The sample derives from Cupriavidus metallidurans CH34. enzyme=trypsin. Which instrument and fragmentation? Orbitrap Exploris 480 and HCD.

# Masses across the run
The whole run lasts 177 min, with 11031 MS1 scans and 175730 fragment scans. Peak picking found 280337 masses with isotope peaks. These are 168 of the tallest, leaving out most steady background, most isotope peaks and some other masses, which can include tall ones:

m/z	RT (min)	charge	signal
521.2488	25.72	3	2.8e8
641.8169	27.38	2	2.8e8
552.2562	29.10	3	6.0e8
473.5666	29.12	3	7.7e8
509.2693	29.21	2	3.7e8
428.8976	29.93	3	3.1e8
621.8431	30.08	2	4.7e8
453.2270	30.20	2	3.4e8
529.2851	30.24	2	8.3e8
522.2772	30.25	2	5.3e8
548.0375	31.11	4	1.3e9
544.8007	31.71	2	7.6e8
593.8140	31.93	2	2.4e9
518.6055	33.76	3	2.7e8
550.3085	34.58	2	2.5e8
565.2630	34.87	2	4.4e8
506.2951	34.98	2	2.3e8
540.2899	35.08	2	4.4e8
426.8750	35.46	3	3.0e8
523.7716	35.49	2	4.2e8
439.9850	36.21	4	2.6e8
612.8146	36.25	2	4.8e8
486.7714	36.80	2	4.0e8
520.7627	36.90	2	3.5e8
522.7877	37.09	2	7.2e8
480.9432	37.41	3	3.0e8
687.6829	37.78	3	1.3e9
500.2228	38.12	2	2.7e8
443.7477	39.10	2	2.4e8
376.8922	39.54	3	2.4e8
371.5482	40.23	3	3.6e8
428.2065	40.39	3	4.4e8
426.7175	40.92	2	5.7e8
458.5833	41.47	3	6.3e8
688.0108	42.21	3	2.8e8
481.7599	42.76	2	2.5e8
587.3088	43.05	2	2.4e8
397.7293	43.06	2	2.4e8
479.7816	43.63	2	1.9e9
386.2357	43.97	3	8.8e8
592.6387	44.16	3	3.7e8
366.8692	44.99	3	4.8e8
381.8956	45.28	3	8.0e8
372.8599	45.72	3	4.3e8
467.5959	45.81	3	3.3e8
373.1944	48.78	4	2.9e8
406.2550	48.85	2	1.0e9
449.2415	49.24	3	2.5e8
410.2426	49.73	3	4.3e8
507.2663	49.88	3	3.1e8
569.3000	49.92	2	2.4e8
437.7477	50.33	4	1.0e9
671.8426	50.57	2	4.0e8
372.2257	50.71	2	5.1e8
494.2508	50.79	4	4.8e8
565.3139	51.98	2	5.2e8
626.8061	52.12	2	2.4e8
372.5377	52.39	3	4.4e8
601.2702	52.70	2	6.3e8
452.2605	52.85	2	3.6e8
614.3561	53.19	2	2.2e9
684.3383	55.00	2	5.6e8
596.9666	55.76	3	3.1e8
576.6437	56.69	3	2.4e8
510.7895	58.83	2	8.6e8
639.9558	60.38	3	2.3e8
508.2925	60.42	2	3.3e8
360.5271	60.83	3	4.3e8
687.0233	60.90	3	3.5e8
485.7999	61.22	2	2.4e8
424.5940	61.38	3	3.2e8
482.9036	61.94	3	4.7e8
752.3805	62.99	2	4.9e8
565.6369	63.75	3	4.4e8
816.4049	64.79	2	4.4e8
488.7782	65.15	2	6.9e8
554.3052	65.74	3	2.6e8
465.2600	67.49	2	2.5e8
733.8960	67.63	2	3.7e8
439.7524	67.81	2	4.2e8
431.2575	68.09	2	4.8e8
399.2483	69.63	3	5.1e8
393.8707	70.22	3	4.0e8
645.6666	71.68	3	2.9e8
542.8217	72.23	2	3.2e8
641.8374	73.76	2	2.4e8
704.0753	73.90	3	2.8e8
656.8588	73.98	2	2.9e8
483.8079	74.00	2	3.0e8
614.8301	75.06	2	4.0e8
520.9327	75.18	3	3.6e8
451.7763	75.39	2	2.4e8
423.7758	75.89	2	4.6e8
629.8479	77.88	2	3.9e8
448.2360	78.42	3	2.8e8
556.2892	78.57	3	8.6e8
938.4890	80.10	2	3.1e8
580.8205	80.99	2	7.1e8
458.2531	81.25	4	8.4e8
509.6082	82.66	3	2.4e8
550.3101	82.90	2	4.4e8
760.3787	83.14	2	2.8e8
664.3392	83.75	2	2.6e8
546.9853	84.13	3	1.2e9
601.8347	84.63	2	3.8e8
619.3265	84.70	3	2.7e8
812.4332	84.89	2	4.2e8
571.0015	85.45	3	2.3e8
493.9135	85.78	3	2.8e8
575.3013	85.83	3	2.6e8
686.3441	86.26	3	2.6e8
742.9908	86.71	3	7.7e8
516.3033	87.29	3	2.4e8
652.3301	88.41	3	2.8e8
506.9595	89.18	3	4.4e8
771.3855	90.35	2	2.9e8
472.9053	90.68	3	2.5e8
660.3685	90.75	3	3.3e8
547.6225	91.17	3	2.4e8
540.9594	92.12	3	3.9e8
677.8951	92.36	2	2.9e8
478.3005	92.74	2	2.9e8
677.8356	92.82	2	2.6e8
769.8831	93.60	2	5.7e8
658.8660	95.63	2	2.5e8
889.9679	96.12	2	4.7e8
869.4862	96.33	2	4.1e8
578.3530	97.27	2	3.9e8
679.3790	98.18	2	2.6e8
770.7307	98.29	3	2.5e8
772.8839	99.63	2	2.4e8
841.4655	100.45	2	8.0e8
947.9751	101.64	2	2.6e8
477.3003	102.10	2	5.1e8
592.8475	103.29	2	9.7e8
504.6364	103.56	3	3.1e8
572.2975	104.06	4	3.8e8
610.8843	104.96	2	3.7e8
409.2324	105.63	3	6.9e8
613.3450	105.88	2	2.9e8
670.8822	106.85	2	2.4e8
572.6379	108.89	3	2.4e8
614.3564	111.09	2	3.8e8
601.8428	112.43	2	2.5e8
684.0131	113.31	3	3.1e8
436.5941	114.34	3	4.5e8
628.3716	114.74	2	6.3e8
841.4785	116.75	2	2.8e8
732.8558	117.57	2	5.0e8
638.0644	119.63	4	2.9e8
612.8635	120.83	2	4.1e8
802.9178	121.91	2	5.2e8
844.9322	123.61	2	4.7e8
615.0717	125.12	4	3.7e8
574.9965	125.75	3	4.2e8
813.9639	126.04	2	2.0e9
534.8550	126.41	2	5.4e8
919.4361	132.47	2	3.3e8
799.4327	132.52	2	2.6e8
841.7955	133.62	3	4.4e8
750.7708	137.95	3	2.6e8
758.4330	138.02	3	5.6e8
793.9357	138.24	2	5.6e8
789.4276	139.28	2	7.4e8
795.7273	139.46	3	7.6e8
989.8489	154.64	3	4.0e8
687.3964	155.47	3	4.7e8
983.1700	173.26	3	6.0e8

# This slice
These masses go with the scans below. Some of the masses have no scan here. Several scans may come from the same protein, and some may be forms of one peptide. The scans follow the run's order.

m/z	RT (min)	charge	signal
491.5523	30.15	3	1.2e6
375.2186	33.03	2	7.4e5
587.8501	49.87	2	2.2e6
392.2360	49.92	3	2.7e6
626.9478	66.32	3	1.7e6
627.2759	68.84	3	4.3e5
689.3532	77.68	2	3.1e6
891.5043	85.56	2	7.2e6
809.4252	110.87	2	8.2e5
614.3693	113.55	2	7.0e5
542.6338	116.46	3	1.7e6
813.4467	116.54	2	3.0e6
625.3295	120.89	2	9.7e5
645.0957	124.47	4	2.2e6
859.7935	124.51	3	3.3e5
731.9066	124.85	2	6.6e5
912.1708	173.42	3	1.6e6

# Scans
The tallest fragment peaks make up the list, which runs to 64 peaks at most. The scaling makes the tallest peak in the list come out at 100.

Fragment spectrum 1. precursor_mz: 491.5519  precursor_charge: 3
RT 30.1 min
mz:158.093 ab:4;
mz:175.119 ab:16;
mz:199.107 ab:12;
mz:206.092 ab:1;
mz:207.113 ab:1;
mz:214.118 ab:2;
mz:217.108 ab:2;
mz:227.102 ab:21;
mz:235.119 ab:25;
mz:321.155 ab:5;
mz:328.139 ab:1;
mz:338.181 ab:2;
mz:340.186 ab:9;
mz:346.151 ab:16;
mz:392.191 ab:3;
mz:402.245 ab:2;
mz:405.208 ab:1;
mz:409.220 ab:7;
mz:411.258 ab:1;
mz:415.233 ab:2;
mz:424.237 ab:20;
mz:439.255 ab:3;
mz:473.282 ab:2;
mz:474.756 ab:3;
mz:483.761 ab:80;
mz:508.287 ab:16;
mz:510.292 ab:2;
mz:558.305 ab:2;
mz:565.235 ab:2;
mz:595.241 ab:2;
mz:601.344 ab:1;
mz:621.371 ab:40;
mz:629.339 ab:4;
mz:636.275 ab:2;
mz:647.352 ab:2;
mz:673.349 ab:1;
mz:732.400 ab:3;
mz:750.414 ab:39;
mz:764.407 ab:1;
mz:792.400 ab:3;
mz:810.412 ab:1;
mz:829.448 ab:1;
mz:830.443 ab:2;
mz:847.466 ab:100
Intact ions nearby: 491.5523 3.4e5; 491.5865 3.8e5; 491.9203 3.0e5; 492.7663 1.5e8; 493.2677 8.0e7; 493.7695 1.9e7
What it could be: {"AGN(+0.98)HVDIEAC(+57.02)TER": 0.50}
Peak labels:
mz,ion
158.093,y1-NH3
175.119,y1
346.151,b7-NH3^2
405.208,y3
565.235,y4
595.241,b6
636.275,y5

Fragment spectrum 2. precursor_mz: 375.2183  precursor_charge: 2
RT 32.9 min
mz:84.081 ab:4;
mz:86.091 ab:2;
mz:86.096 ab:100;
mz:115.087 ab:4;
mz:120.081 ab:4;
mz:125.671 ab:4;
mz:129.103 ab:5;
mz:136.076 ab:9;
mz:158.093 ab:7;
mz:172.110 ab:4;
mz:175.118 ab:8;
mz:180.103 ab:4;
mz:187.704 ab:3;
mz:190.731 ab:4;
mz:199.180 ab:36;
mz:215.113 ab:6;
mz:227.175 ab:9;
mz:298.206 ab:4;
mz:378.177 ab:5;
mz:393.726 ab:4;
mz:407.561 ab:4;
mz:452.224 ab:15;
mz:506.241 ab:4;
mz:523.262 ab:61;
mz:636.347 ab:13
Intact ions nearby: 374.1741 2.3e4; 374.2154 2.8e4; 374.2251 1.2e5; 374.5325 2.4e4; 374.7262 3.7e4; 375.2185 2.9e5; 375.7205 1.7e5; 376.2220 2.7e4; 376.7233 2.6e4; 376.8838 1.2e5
What it could be: {"LLAGYGR": 0.98}
Peak labels:
mz,ion
86.096,imm(L/I)
136.076,imm(Y)
158.093,y1-NH3
175.118,y1
199.180,a2
215.113,y2-NH3
227.175,b2
378.177,y3-NH3
452.224,y4
506.241,y5-NH3
523.262,y5
636.347,y6

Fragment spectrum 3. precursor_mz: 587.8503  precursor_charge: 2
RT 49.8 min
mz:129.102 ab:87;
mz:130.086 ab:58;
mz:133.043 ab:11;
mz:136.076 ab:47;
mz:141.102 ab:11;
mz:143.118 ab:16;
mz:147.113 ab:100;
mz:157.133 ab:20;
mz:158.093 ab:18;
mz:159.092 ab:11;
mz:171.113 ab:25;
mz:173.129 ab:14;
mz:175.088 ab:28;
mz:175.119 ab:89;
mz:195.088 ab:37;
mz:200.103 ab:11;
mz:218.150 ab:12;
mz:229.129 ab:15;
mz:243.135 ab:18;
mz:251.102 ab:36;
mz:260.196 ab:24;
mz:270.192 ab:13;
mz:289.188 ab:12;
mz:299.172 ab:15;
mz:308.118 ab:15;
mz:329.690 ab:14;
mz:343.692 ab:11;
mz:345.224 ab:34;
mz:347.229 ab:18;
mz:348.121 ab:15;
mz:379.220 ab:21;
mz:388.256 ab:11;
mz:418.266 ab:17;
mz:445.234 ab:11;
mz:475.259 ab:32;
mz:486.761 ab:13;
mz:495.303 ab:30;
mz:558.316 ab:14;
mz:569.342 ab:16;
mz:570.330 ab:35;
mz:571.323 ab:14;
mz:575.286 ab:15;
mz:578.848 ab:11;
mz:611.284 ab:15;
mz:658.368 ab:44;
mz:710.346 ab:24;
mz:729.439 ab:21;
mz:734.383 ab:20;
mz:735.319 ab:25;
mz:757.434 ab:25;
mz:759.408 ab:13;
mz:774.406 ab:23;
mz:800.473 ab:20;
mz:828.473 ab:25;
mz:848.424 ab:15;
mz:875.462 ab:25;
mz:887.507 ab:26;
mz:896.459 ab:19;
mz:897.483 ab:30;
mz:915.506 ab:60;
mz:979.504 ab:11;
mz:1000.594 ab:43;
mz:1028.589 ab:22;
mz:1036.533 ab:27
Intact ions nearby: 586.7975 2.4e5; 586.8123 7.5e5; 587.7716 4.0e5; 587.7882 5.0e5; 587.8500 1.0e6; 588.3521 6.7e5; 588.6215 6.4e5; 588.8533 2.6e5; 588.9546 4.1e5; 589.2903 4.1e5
What it could be: {"RIPQYVASLK": 0.99}
Peak labels:
mz,ion
129.102,y1-H2O
130.086,y1-NH3
136.076,imm(Y)
147.113,y1
260.196,y2
270.192,b2
329.690,b5^2
347.229,y3
379.220,b6^2
418.266,y4
495.303,b4
578.848,prec-H2O^2
658.368,b5
729.439,a6
757.434,b6
800.473,a7
828.473,b7
887.507,y8-H2O
915.506,b8
1000.594,a9
1028.589,b9

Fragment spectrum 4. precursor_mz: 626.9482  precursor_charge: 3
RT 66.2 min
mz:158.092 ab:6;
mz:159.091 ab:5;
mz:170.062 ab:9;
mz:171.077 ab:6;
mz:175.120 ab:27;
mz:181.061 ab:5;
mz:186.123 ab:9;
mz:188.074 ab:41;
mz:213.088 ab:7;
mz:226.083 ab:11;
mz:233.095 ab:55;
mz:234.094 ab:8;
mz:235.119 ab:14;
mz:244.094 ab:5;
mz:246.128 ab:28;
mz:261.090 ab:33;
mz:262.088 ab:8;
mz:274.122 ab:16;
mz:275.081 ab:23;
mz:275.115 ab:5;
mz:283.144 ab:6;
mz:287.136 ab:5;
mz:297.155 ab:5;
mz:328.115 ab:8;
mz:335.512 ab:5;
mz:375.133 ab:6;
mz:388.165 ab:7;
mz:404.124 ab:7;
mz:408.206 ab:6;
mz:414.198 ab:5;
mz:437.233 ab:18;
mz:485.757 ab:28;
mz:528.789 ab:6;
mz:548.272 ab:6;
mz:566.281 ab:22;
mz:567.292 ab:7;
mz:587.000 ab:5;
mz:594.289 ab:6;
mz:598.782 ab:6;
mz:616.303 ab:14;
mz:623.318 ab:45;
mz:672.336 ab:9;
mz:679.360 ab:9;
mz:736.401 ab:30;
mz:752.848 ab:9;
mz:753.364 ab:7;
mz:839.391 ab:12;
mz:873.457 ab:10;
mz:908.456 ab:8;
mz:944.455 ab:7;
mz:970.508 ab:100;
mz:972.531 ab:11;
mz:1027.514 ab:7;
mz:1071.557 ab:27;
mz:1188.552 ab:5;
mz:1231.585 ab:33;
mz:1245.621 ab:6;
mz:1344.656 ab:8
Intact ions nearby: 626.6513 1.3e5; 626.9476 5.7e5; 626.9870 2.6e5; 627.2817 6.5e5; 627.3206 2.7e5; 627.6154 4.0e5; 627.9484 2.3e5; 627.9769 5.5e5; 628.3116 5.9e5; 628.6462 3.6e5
What it could be: {"MENC(+57.02)IC(+57.02)TPHLGYVER": 0.99}
Peak labels:
mz,ion
158.092,y1-NH3
175.120,y1
233.095,a2
235.119,int. PH
246.128,int. C(+57.02)I-CO
261.090,b2
262.088,int. C(+57.02)T
274.122,int. C(+57.02)I
275.081,int. NC(+57.02)
287.136,y2-NH3
375.133,b3
388.165,int. NC(+57.02)I
404.124,int. ENC(+57.02)
437.233,y7^2
485.757,y8^2
548.272,y4-H2O
616.303,y10^2
623.318,y5
736.401,y6
752.848,y12^2
873.457,y7
970.508,y8
1071.557,y9
1231.585,y10
1344.656,y11
Looks chimeric with: ENFNKPPVIC(+57.02)ISASSSK, charge 3, m/z 626.65; its peaks: b2 244.094, y4 408.206, y6 566.281, y7 679.360, y8 839.391

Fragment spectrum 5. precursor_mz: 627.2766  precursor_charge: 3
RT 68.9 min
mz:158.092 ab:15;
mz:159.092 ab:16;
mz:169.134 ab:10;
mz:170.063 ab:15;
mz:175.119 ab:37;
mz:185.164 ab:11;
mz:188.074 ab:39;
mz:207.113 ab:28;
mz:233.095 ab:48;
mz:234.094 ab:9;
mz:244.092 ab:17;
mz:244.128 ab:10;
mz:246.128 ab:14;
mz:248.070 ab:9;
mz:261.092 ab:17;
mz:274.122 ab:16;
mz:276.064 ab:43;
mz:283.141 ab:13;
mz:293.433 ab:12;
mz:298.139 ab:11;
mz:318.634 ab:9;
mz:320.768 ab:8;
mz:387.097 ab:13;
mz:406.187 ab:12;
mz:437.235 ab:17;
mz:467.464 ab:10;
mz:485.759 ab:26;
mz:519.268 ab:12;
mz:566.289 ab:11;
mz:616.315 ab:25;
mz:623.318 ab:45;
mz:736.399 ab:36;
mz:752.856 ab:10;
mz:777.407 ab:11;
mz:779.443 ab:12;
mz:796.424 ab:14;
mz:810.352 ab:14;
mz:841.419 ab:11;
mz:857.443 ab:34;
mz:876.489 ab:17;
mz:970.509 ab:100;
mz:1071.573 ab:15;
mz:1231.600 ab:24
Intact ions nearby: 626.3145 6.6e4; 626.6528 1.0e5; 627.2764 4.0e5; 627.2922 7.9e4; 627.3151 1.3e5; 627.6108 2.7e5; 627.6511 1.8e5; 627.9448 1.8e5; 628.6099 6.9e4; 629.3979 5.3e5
Compared with scan 4, this peptide measures about 0.99 Da heavier. Shared peaks include scan 4's y5, y6, y7^2, y8, y8^2, y9, y10 and y12^2.
What it could be: {"MEN(+0.98)C(+57.02)IC(+57.02)TPHLGYVER": 0.90}
Peak labels:
mz,ion
158.092,y1-NH3
175.119,y1
233.095,a2
246.128,int. C(+57.02)I-CO
248.070,int. N(+0.98)C(+57.02)-CO
261.092,b2
274.122,int. C(+57.02)I
276.064,int. N(+0.98)C(+57.02)
437.235,y7^2
485.759,y8^2
566.289,y4
623.318,y5
736.399,y6
752.856,y12^2
970.509,y8
1071.573,y9
1231.600,y10

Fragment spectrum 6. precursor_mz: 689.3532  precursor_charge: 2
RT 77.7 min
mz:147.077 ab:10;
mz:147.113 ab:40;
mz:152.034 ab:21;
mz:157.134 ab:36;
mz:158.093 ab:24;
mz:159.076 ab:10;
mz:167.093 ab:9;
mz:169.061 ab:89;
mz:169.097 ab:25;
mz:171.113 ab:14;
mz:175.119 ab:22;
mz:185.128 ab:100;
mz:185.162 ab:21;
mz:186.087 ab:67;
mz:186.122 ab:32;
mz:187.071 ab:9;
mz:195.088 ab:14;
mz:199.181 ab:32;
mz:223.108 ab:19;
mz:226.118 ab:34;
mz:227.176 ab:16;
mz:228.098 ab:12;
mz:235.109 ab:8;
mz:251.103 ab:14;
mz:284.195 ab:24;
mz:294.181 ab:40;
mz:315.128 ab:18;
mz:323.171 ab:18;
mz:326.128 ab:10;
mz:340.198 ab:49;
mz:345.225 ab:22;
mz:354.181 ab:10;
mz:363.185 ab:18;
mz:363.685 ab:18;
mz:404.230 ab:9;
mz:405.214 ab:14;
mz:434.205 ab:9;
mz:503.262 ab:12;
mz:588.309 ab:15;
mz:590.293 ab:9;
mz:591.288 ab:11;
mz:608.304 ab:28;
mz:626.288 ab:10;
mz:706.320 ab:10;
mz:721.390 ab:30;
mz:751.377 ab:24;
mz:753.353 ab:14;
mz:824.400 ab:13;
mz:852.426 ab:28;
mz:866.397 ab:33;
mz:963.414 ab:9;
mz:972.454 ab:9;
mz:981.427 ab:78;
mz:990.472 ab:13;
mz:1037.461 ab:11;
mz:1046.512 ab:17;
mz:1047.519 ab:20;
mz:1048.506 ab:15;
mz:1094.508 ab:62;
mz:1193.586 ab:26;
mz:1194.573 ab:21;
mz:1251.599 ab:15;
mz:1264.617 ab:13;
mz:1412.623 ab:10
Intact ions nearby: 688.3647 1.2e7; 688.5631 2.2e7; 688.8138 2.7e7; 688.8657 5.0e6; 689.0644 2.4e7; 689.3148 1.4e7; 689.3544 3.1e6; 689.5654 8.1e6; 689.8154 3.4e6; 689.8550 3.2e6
What it could be: {"IAVLDDYQDAVR": 0.99}
Peak labels:
mz,ion
157.134,a2
158.093,y1-NH3
175.119,y1
185.128,b2
284.195,b3
315.128,int. QDA
345.225,y3
588.309,y5
751.377,y6
866.397,y7
963.414,y8-H2O
981.427,y8
1094.508,y9
1193.586,y10
1264.617,y11

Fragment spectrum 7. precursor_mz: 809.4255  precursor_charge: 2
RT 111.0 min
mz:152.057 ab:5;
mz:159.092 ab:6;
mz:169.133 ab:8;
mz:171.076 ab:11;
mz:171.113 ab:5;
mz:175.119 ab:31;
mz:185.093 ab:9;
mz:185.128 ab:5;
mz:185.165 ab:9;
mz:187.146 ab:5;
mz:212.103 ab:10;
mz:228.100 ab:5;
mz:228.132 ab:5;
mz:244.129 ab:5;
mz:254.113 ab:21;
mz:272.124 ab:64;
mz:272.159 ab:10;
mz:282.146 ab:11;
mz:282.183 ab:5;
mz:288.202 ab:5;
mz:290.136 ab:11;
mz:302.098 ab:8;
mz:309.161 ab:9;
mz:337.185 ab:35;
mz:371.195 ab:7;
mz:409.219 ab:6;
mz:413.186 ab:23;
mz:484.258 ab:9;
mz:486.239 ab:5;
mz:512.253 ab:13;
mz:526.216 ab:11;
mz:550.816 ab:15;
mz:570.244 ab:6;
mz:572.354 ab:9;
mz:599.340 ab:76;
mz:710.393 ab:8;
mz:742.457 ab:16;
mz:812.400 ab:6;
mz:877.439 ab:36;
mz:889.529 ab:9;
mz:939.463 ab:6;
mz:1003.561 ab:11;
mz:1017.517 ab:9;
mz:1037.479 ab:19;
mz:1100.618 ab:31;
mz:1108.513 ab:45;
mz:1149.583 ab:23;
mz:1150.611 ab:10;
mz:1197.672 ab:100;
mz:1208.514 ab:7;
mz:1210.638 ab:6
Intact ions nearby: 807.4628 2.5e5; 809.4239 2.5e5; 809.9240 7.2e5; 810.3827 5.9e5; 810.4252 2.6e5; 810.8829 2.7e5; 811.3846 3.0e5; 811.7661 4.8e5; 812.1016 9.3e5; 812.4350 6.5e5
What it could be: {"STTMPPNFGLGQVLR": 0.99}
Peak labels:
mz,ion
171.076,b2-H2O
171.113,int. GL
175.119,y1
212.103,int. PN
228.132,int. QV
272.124,b3-H2O
288.202,y2
290.136,b3
550.816,y10^2
572.354,y5
599.340,y11^2
742.457,y7
889.529,y8
1003.561,y9
1100.618,y10
1197.672,y11

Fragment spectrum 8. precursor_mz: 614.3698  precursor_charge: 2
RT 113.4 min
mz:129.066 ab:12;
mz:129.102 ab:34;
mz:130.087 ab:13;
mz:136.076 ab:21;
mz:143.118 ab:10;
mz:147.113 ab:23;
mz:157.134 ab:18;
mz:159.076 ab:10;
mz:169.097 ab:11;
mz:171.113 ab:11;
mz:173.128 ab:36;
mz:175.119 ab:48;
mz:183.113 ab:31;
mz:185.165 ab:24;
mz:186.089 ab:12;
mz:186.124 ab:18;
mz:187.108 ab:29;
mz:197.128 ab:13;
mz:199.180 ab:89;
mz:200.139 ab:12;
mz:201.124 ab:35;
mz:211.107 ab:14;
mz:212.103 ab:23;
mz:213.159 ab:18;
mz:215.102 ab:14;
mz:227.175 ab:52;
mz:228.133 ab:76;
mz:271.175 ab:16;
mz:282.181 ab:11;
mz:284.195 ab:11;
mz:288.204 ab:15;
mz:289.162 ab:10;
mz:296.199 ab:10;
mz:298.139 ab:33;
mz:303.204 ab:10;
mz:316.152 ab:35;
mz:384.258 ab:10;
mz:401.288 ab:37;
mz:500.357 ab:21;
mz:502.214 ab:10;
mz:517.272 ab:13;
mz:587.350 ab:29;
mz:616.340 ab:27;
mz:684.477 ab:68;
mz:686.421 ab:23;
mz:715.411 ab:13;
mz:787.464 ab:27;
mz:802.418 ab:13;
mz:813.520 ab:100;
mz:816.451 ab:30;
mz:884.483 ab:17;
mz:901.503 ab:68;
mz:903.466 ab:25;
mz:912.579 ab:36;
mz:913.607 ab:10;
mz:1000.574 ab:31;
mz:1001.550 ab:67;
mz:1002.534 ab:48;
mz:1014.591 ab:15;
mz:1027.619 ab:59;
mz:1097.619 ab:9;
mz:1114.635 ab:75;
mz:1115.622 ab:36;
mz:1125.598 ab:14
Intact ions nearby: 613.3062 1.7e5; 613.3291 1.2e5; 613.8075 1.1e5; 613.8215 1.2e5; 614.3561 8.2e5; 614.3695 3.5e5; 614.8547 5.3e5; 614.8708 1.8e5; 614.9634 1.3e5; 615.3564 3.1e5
What it could be: {"LSDVEALVLIR": 0.99}
Peak labels:
mz,ion
173.128,a2
175.119,y1
183.113,b2-H2O
201.124,b2
271.175,y2-NH3
284.195,int. ALV
288.204,y2
298.139,b3-H2O
316.152,b3
384.258,y3-NH3
401.288,y3
500.357,y4
684.477,y6
813.520,y7
1027.619,y9
1097.619,y10-NH3

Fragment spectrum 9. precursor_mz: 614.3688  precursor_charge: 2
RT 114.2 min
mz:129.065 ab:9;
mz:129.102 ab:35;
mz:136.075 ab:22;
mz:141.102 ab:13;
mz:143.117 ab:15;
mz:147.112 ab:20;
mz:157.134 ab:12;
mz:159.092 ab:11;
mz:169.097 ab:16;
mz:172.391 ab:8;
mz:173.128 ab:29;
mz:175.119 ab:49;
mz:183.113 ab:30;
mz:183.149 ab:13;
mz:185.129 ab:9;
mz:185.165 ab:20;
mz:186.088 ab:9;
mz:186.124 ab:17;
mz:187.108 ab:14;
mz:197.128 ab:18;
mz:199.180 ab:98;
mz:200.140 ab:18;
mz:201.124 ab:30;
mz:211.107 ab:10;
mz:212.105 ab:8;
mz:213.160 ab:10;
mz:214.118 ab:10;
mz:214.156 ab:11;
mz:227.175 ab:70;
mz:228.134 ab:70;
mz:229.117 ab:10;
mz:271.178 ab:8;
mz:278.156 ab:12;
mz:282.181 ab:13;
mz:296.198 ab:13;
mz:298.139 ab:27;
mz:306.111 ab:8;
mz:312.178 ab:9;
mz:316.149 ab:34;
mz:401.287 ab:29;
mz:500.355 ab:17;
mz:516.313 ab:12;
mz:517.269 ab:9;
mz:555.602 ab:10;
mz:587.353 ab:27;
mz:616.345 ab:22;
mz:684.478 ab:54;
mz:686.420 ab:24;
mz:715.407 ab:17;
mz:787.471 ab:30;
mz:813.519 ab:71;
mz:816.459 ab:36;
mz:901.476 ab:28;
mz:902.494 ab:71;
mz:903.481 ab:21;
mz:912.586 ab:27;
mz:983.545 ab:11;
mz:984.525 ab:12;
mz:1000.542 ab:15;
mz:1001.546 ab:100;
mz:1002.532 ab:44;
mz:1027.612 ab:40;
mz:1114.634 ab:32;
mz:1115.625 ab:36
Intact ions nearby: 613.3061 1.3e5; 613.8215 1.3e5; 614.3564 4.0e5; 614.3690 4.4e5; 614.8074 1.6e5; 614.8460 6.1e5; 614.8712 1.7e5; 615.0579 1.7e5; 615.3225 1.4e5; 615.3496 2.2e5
Same precursor as scan 8. Recurring here: scan 8's b2, b3, y1, y3, y4, y6, y7 and y9.
What it could be: {"LSDVEALVLIR": 0.99}
Peak labels:
mz,ion
173.128,a2
175.119,y1
183.113,b2-H2O
201.124,b2
271.178,y2-NH3
298.139,b3-H2O
316.149,b3
401.287,y3
500.355,y4
684.478,y6
813.519,y7
912.586,y8
1027.612,y9
Looks chimeric with: LNVNTVADLLR, charge 2, m/z 614.36; its peaks: b2 228.134, y4 516.313, y5 587.353, y6 686.420, y7 787.471

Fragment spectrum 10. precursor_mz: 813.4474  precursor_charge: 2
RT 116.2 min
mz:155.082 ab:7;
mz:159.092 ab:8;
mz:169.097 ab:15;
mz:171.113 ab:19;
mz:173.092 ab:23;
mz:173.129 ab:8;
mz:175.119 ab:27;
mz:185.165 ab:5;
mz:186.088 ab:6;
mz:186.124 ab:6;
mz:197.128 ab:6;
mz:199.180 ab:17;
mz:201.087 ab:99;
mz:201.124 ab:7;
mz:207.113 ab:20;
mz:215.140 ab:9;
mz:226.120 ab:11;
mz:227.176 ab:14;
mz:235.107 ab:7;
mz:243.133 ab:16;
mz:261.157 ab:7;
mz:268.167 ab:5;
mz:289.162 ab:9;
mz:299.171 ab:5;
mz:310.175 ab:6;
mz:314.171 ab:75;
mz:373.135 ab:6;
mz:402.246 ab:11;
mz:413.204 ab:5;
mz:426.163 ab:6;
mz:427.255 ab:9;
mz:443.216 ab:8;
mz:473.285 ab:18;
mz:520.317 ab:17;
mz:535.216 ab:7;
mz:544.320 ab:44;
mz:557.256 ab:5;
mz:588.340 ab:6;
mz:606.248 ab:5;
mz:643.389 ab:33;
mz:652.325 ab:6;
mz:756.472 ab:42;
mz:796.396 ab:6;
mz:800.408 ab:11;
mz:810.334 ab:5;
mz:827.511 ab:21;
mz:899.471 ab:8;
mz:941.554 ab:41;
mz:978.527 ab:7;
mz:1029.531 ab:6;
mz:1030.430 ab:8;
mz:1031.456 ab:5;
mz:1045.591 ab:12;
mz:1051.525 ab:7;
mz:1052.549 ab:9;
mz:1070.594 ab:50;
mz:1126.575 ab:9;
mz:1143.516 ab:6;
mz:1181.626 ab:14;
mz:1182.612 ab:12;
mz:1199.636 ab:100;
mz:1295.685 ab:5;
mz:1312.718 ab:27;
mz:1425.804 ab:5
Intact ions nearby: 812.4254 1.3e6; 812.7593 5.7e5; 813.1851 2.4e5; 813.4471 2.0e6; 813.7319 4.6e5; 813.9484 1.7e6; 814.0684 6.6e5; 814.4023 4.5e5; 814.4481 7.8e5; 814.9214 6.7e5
What it could be: {"AELIEENALVAALNR": 0.99}
Peak labels:
mz,ion
171.113,int. VA
173.092,a2
175.119,y1
186.088,int. NA
199.180,int. LI-CO
201.087,b2
215.140,int. EL-CO
227.176,int. LI
243.133,int. EL
289.162,y2
299.171,int. NAL
314.171,b3
373.135,int. EEN
402.246,y3
427.255,b4
473.285,y4
544.320,y5
643.389,y6
756.472,y7
827.511,y8
941.554,y9
1070.594,y10
1181.626,y11-H2O
1182.612,y11-NH3
1199.636,y11
1295.685,y12-NH3
1312.718,y12
1425.804,y13

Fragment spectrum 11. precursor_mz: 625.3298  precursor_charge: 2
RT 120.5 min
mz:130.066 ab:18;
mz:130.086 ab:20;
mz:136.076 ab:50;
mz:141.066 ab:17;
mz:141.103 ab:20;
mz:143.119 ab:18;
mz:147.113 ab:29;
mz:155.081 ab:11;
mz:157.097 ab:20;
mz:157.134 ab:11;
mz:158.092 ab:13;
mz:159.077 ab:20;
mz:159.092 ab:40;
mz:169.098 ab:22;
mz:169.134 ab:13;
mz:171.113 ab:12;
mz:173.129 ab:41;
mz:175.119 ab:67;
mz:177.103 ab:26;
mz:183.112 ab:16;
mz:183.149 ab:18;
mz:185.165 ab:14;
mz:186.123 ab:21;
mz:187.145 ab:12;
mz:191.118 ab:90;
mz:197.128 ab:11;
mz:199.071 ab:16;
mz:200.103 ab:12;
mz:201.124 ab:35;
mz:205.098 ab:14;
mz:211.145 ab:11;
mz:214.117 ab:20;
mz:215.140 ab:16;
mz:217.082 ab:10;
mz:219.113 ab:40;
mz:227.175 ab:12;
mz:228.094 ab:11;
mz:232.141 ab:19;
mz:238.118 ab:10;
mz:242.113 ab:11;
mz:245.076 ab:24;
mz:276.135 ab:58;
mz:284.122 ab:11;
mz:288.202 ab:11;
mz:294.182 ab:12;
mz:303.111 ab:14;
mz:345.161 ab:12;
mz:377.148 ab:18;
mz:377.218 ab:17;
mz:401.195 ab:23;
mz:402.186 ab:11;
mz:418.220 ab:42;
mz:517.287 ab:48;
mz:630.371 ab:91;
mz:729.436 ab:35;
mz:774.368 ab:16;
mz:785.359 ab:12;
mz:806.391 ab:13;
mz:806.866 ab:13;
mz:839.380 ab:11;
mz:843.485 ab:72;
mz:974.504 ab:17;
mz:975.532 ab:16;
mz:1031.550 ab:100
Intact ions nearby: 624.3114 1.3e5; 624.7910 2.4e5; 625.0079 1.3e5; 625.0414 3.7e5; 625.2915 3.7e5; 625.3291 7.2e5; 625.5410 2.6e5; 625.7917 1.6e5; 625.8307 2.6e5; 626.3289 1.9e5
What it could be: {"AFGMNVLVWGR": 0.99}
Peak labels:
mz,ion
158.092,y1-NH3
159.092,imm(W)
175.119,y1
177.103,int. FG-CO
186.123,int. NV-CO
191.118,a2
205.098,int. FG
214.117,int. NV
219.113,b2
232.141,y2
276.135,b3
303.111,int. GMN
345.161,int. MNV
401.195,y3-NH3
418.220,y3
517.287,y4
630.371,y5
729.436,y6
843.485,y7
1031.550,y9

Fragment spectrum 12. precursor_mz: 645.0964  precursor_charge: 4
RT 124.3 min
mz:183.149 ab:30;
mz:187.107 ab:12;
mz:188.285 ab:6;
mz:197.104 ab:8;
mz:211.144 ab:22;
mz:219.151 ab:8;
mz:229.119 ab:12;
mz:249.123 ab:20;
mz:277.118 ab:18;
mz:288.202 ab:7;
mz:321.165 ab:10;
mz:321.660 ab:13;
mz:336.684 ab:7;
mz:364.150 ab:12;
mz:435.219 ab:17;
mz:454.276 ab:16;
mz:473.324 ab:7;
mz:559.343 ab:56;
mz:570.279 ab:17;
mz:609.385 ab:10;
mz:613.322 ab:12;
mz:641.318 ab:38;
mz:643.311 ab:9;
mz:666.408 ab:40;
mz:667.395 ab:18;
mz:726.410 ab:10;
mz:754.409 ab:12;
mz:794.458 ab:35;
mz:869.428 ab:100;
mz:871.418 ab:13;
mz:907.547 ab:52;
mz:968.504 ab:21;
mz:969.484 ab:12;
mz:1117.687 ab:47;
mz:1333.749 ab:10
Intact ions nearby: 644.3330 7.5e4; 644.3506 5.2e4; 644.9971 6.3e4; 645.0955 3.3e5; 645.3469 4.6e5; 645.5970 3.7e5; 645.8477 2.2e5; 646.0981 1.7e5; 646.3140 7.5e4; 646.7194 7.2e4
What it could be: {"GRPGMAAIDVFESEPILQGHALLR": 0.99}
Peak labels:
mz,ion
183.149,int. PI-CO
197.104,b2-NH3
211.144,int. PI
229.119,int. ID
249.123,int. FE-CO
277.118,int. FE
288.202,y2
321.165,b7^2
364.150,int. FES
435.219,b9^2
454.276,y8^2
559.343,y10^2
570.279,b6
609.385,y5
613.322,a7
641.318,b7
666.408,y6
667.395,y12^2
726.410,a8
754.409,b8
794.458,y7
869.428,b9
907.547,y8
968.504,b10
1117.687,y10
1333.749,y12

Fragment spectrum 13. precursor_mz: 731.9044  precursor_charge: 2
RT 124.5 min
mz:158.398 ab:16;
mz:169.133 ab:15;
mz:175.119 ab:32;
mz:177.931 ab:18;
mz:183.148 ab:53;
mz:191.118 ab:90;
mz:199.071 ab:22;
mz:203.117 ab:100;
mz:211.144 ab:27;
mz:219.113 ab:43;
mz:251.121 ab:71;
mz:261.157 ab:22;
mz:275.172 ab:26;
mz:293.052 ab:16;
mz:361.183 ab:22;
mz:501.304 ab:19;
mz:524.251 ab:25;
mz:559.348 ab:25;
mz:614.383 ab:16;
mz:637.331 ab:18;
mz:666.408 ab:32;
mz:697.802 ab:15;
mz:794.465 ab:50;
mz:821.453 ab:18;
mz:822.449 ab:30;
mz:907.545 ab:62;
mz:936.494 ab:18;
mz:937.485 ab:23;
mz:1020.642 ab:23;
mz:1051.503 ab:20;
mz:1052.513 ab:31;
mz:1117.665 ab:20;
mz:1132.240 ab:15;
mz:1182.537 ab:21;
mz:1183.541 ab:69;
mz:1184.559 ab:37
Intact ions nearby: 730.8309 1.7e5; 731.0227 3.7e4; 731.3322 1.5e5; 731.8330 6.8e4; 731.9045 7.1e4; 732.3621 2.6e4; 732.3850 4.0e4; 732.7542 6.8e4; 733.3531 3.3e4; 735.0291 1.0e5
Against scan 12, this peptide measures about 1114.56 Da lighter. The peaks in common include scan 12's y6, y7, y8, y10 and y10^2.
What it could be: {"ESEPILQGHALLR": 0.99}
Peak labels:
mz,ion
175.119,y1
199.071,b2-H2O
559.348,y10^2
666.408,y6
794.465,y7
907.545,y8
1020.642,y9
1117.665,y10

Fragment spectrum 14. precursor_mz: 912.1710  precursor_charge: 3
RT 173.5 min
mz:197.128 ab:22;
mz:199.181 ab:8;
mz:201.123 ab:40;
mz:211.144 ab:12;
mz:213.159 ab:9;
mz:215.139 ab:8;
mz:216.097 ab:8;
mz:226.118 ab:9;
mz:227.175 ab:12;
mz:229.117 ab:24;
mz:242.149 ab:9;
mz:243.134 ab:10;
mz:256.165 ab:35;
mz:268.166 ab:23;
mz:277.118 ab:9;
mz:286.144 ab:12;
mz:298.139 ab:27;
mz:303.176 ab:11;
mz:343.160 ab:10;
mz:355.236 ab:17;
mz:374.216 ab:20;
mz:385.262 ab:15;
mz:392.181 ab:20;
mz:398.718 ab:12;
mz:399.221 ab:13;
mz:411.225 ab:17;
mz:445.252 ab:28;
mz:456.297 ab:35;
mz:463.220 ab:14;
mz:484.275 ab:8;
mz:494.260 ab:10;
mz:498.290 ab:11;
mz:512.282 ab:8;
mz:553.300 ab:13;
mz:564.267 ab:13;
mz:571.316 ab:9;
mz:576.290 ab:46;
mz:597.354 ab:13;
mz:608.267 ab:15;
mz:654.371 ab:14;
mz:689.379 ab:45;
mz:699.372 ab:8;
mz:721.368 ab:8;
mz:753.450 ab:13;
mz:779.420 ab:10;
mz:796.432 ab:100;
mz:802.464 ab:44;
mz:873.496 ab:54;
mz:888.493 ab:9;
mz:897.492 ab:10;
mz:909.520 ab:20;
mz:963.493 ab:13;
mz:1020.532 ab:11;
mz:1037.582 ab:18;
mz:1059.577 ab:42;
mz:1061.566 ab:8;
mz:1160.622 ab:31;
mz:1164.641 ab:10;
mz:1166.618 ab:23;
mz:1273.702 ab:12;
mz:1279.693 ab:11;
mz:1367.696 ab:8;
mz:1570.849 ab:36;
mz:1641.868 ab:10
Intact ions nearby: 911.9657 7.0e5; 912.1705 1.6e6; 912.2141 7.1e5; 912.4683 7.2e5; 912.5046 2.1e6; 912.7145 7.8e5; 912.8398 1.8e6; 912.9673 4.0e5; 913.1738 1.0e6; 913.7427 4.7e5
What it could be: {"GVVVLEGVGSPVAPAELTWALIMAAQR": 0.99}
Peak labels:
mz,ion
197.128,int. PV
199.181,int. LI-CO
213.159,int. VL
215.139,int. LT
227.175,int. LI
243.134,int. LE
256.165,b3
268.166,int. PVA
298.139,int. PAE
303.176,y2
343.160,int. EGVG
355.236,b4
374.216,y3
399.221,int. VLEG
411.225,int. PAEL
445.252,y4
576.290,y5
597.354,b6
654.371,b7
689.379,y6
753.450,b8
802.464,y7
873.496,y8
897.492,b10
1059.577,y9
1160.622,y10
1164.641,b13
1273.702,y11
1570.849,y14
1641.868,y15

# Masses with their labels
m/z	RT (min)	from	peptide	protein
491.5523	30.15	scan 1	AGN(+0.98)HVDIEAC(+57.02)TER (uncertain)	gyaR, if the peptide is right
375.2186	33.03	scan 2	LLAGYGR	gyaR
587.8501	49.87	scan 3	RIPQYVASLK	gyaR
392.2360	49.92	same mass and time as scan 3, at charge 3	RIPQYVASLK	gyaR
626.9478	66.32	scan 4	MENC(+57.02)IC(+57.02)TPHLGYVER	gyaR
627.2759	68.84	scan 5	MEN(+0.98)C(+57.02)IC(+57.02)TPHLGYVER	gyaR
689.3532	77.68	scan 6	IAVLDDYQDAVR	gyaR
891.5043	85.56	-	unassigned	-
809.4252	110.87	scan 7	STTMPPNFGLGQVLR	gyaR
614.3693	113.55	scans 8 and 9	LSDVEALVLIR	gyaR
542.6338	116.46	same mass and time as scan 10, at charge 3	AELIEENALVAALNR	gyaR
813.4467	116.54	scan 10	AELIEENALVAALNR	gyaR
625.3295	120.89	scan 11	AFGMNVLVWGR	gyaR
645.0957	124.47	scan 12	GRPGMAAIDVFESEPILQGHALLR	gyaR
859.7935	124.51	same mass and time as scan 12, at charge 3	GRPGMAAIDVFESEPILQGHALLR	gyaR
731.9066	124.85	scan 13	ESEPILQGHALLR	gyaR
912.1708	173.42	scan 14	GVVVLEGVGSPVAPAELTWALIMAAQR	gyaR

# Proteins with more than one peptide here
- Scans 2, 3, 4, 5, 6, 7, 8, 9, 10, 11, 12, 13 and 14: 11 peptides of Glyoxylate reductase (gyaR, Q1LHC6). These scans cover residues 32-43, 73-83, 121-157, 168-182, 197-214 and 276-329 of its 366 residues. Scan 1 may belong here too.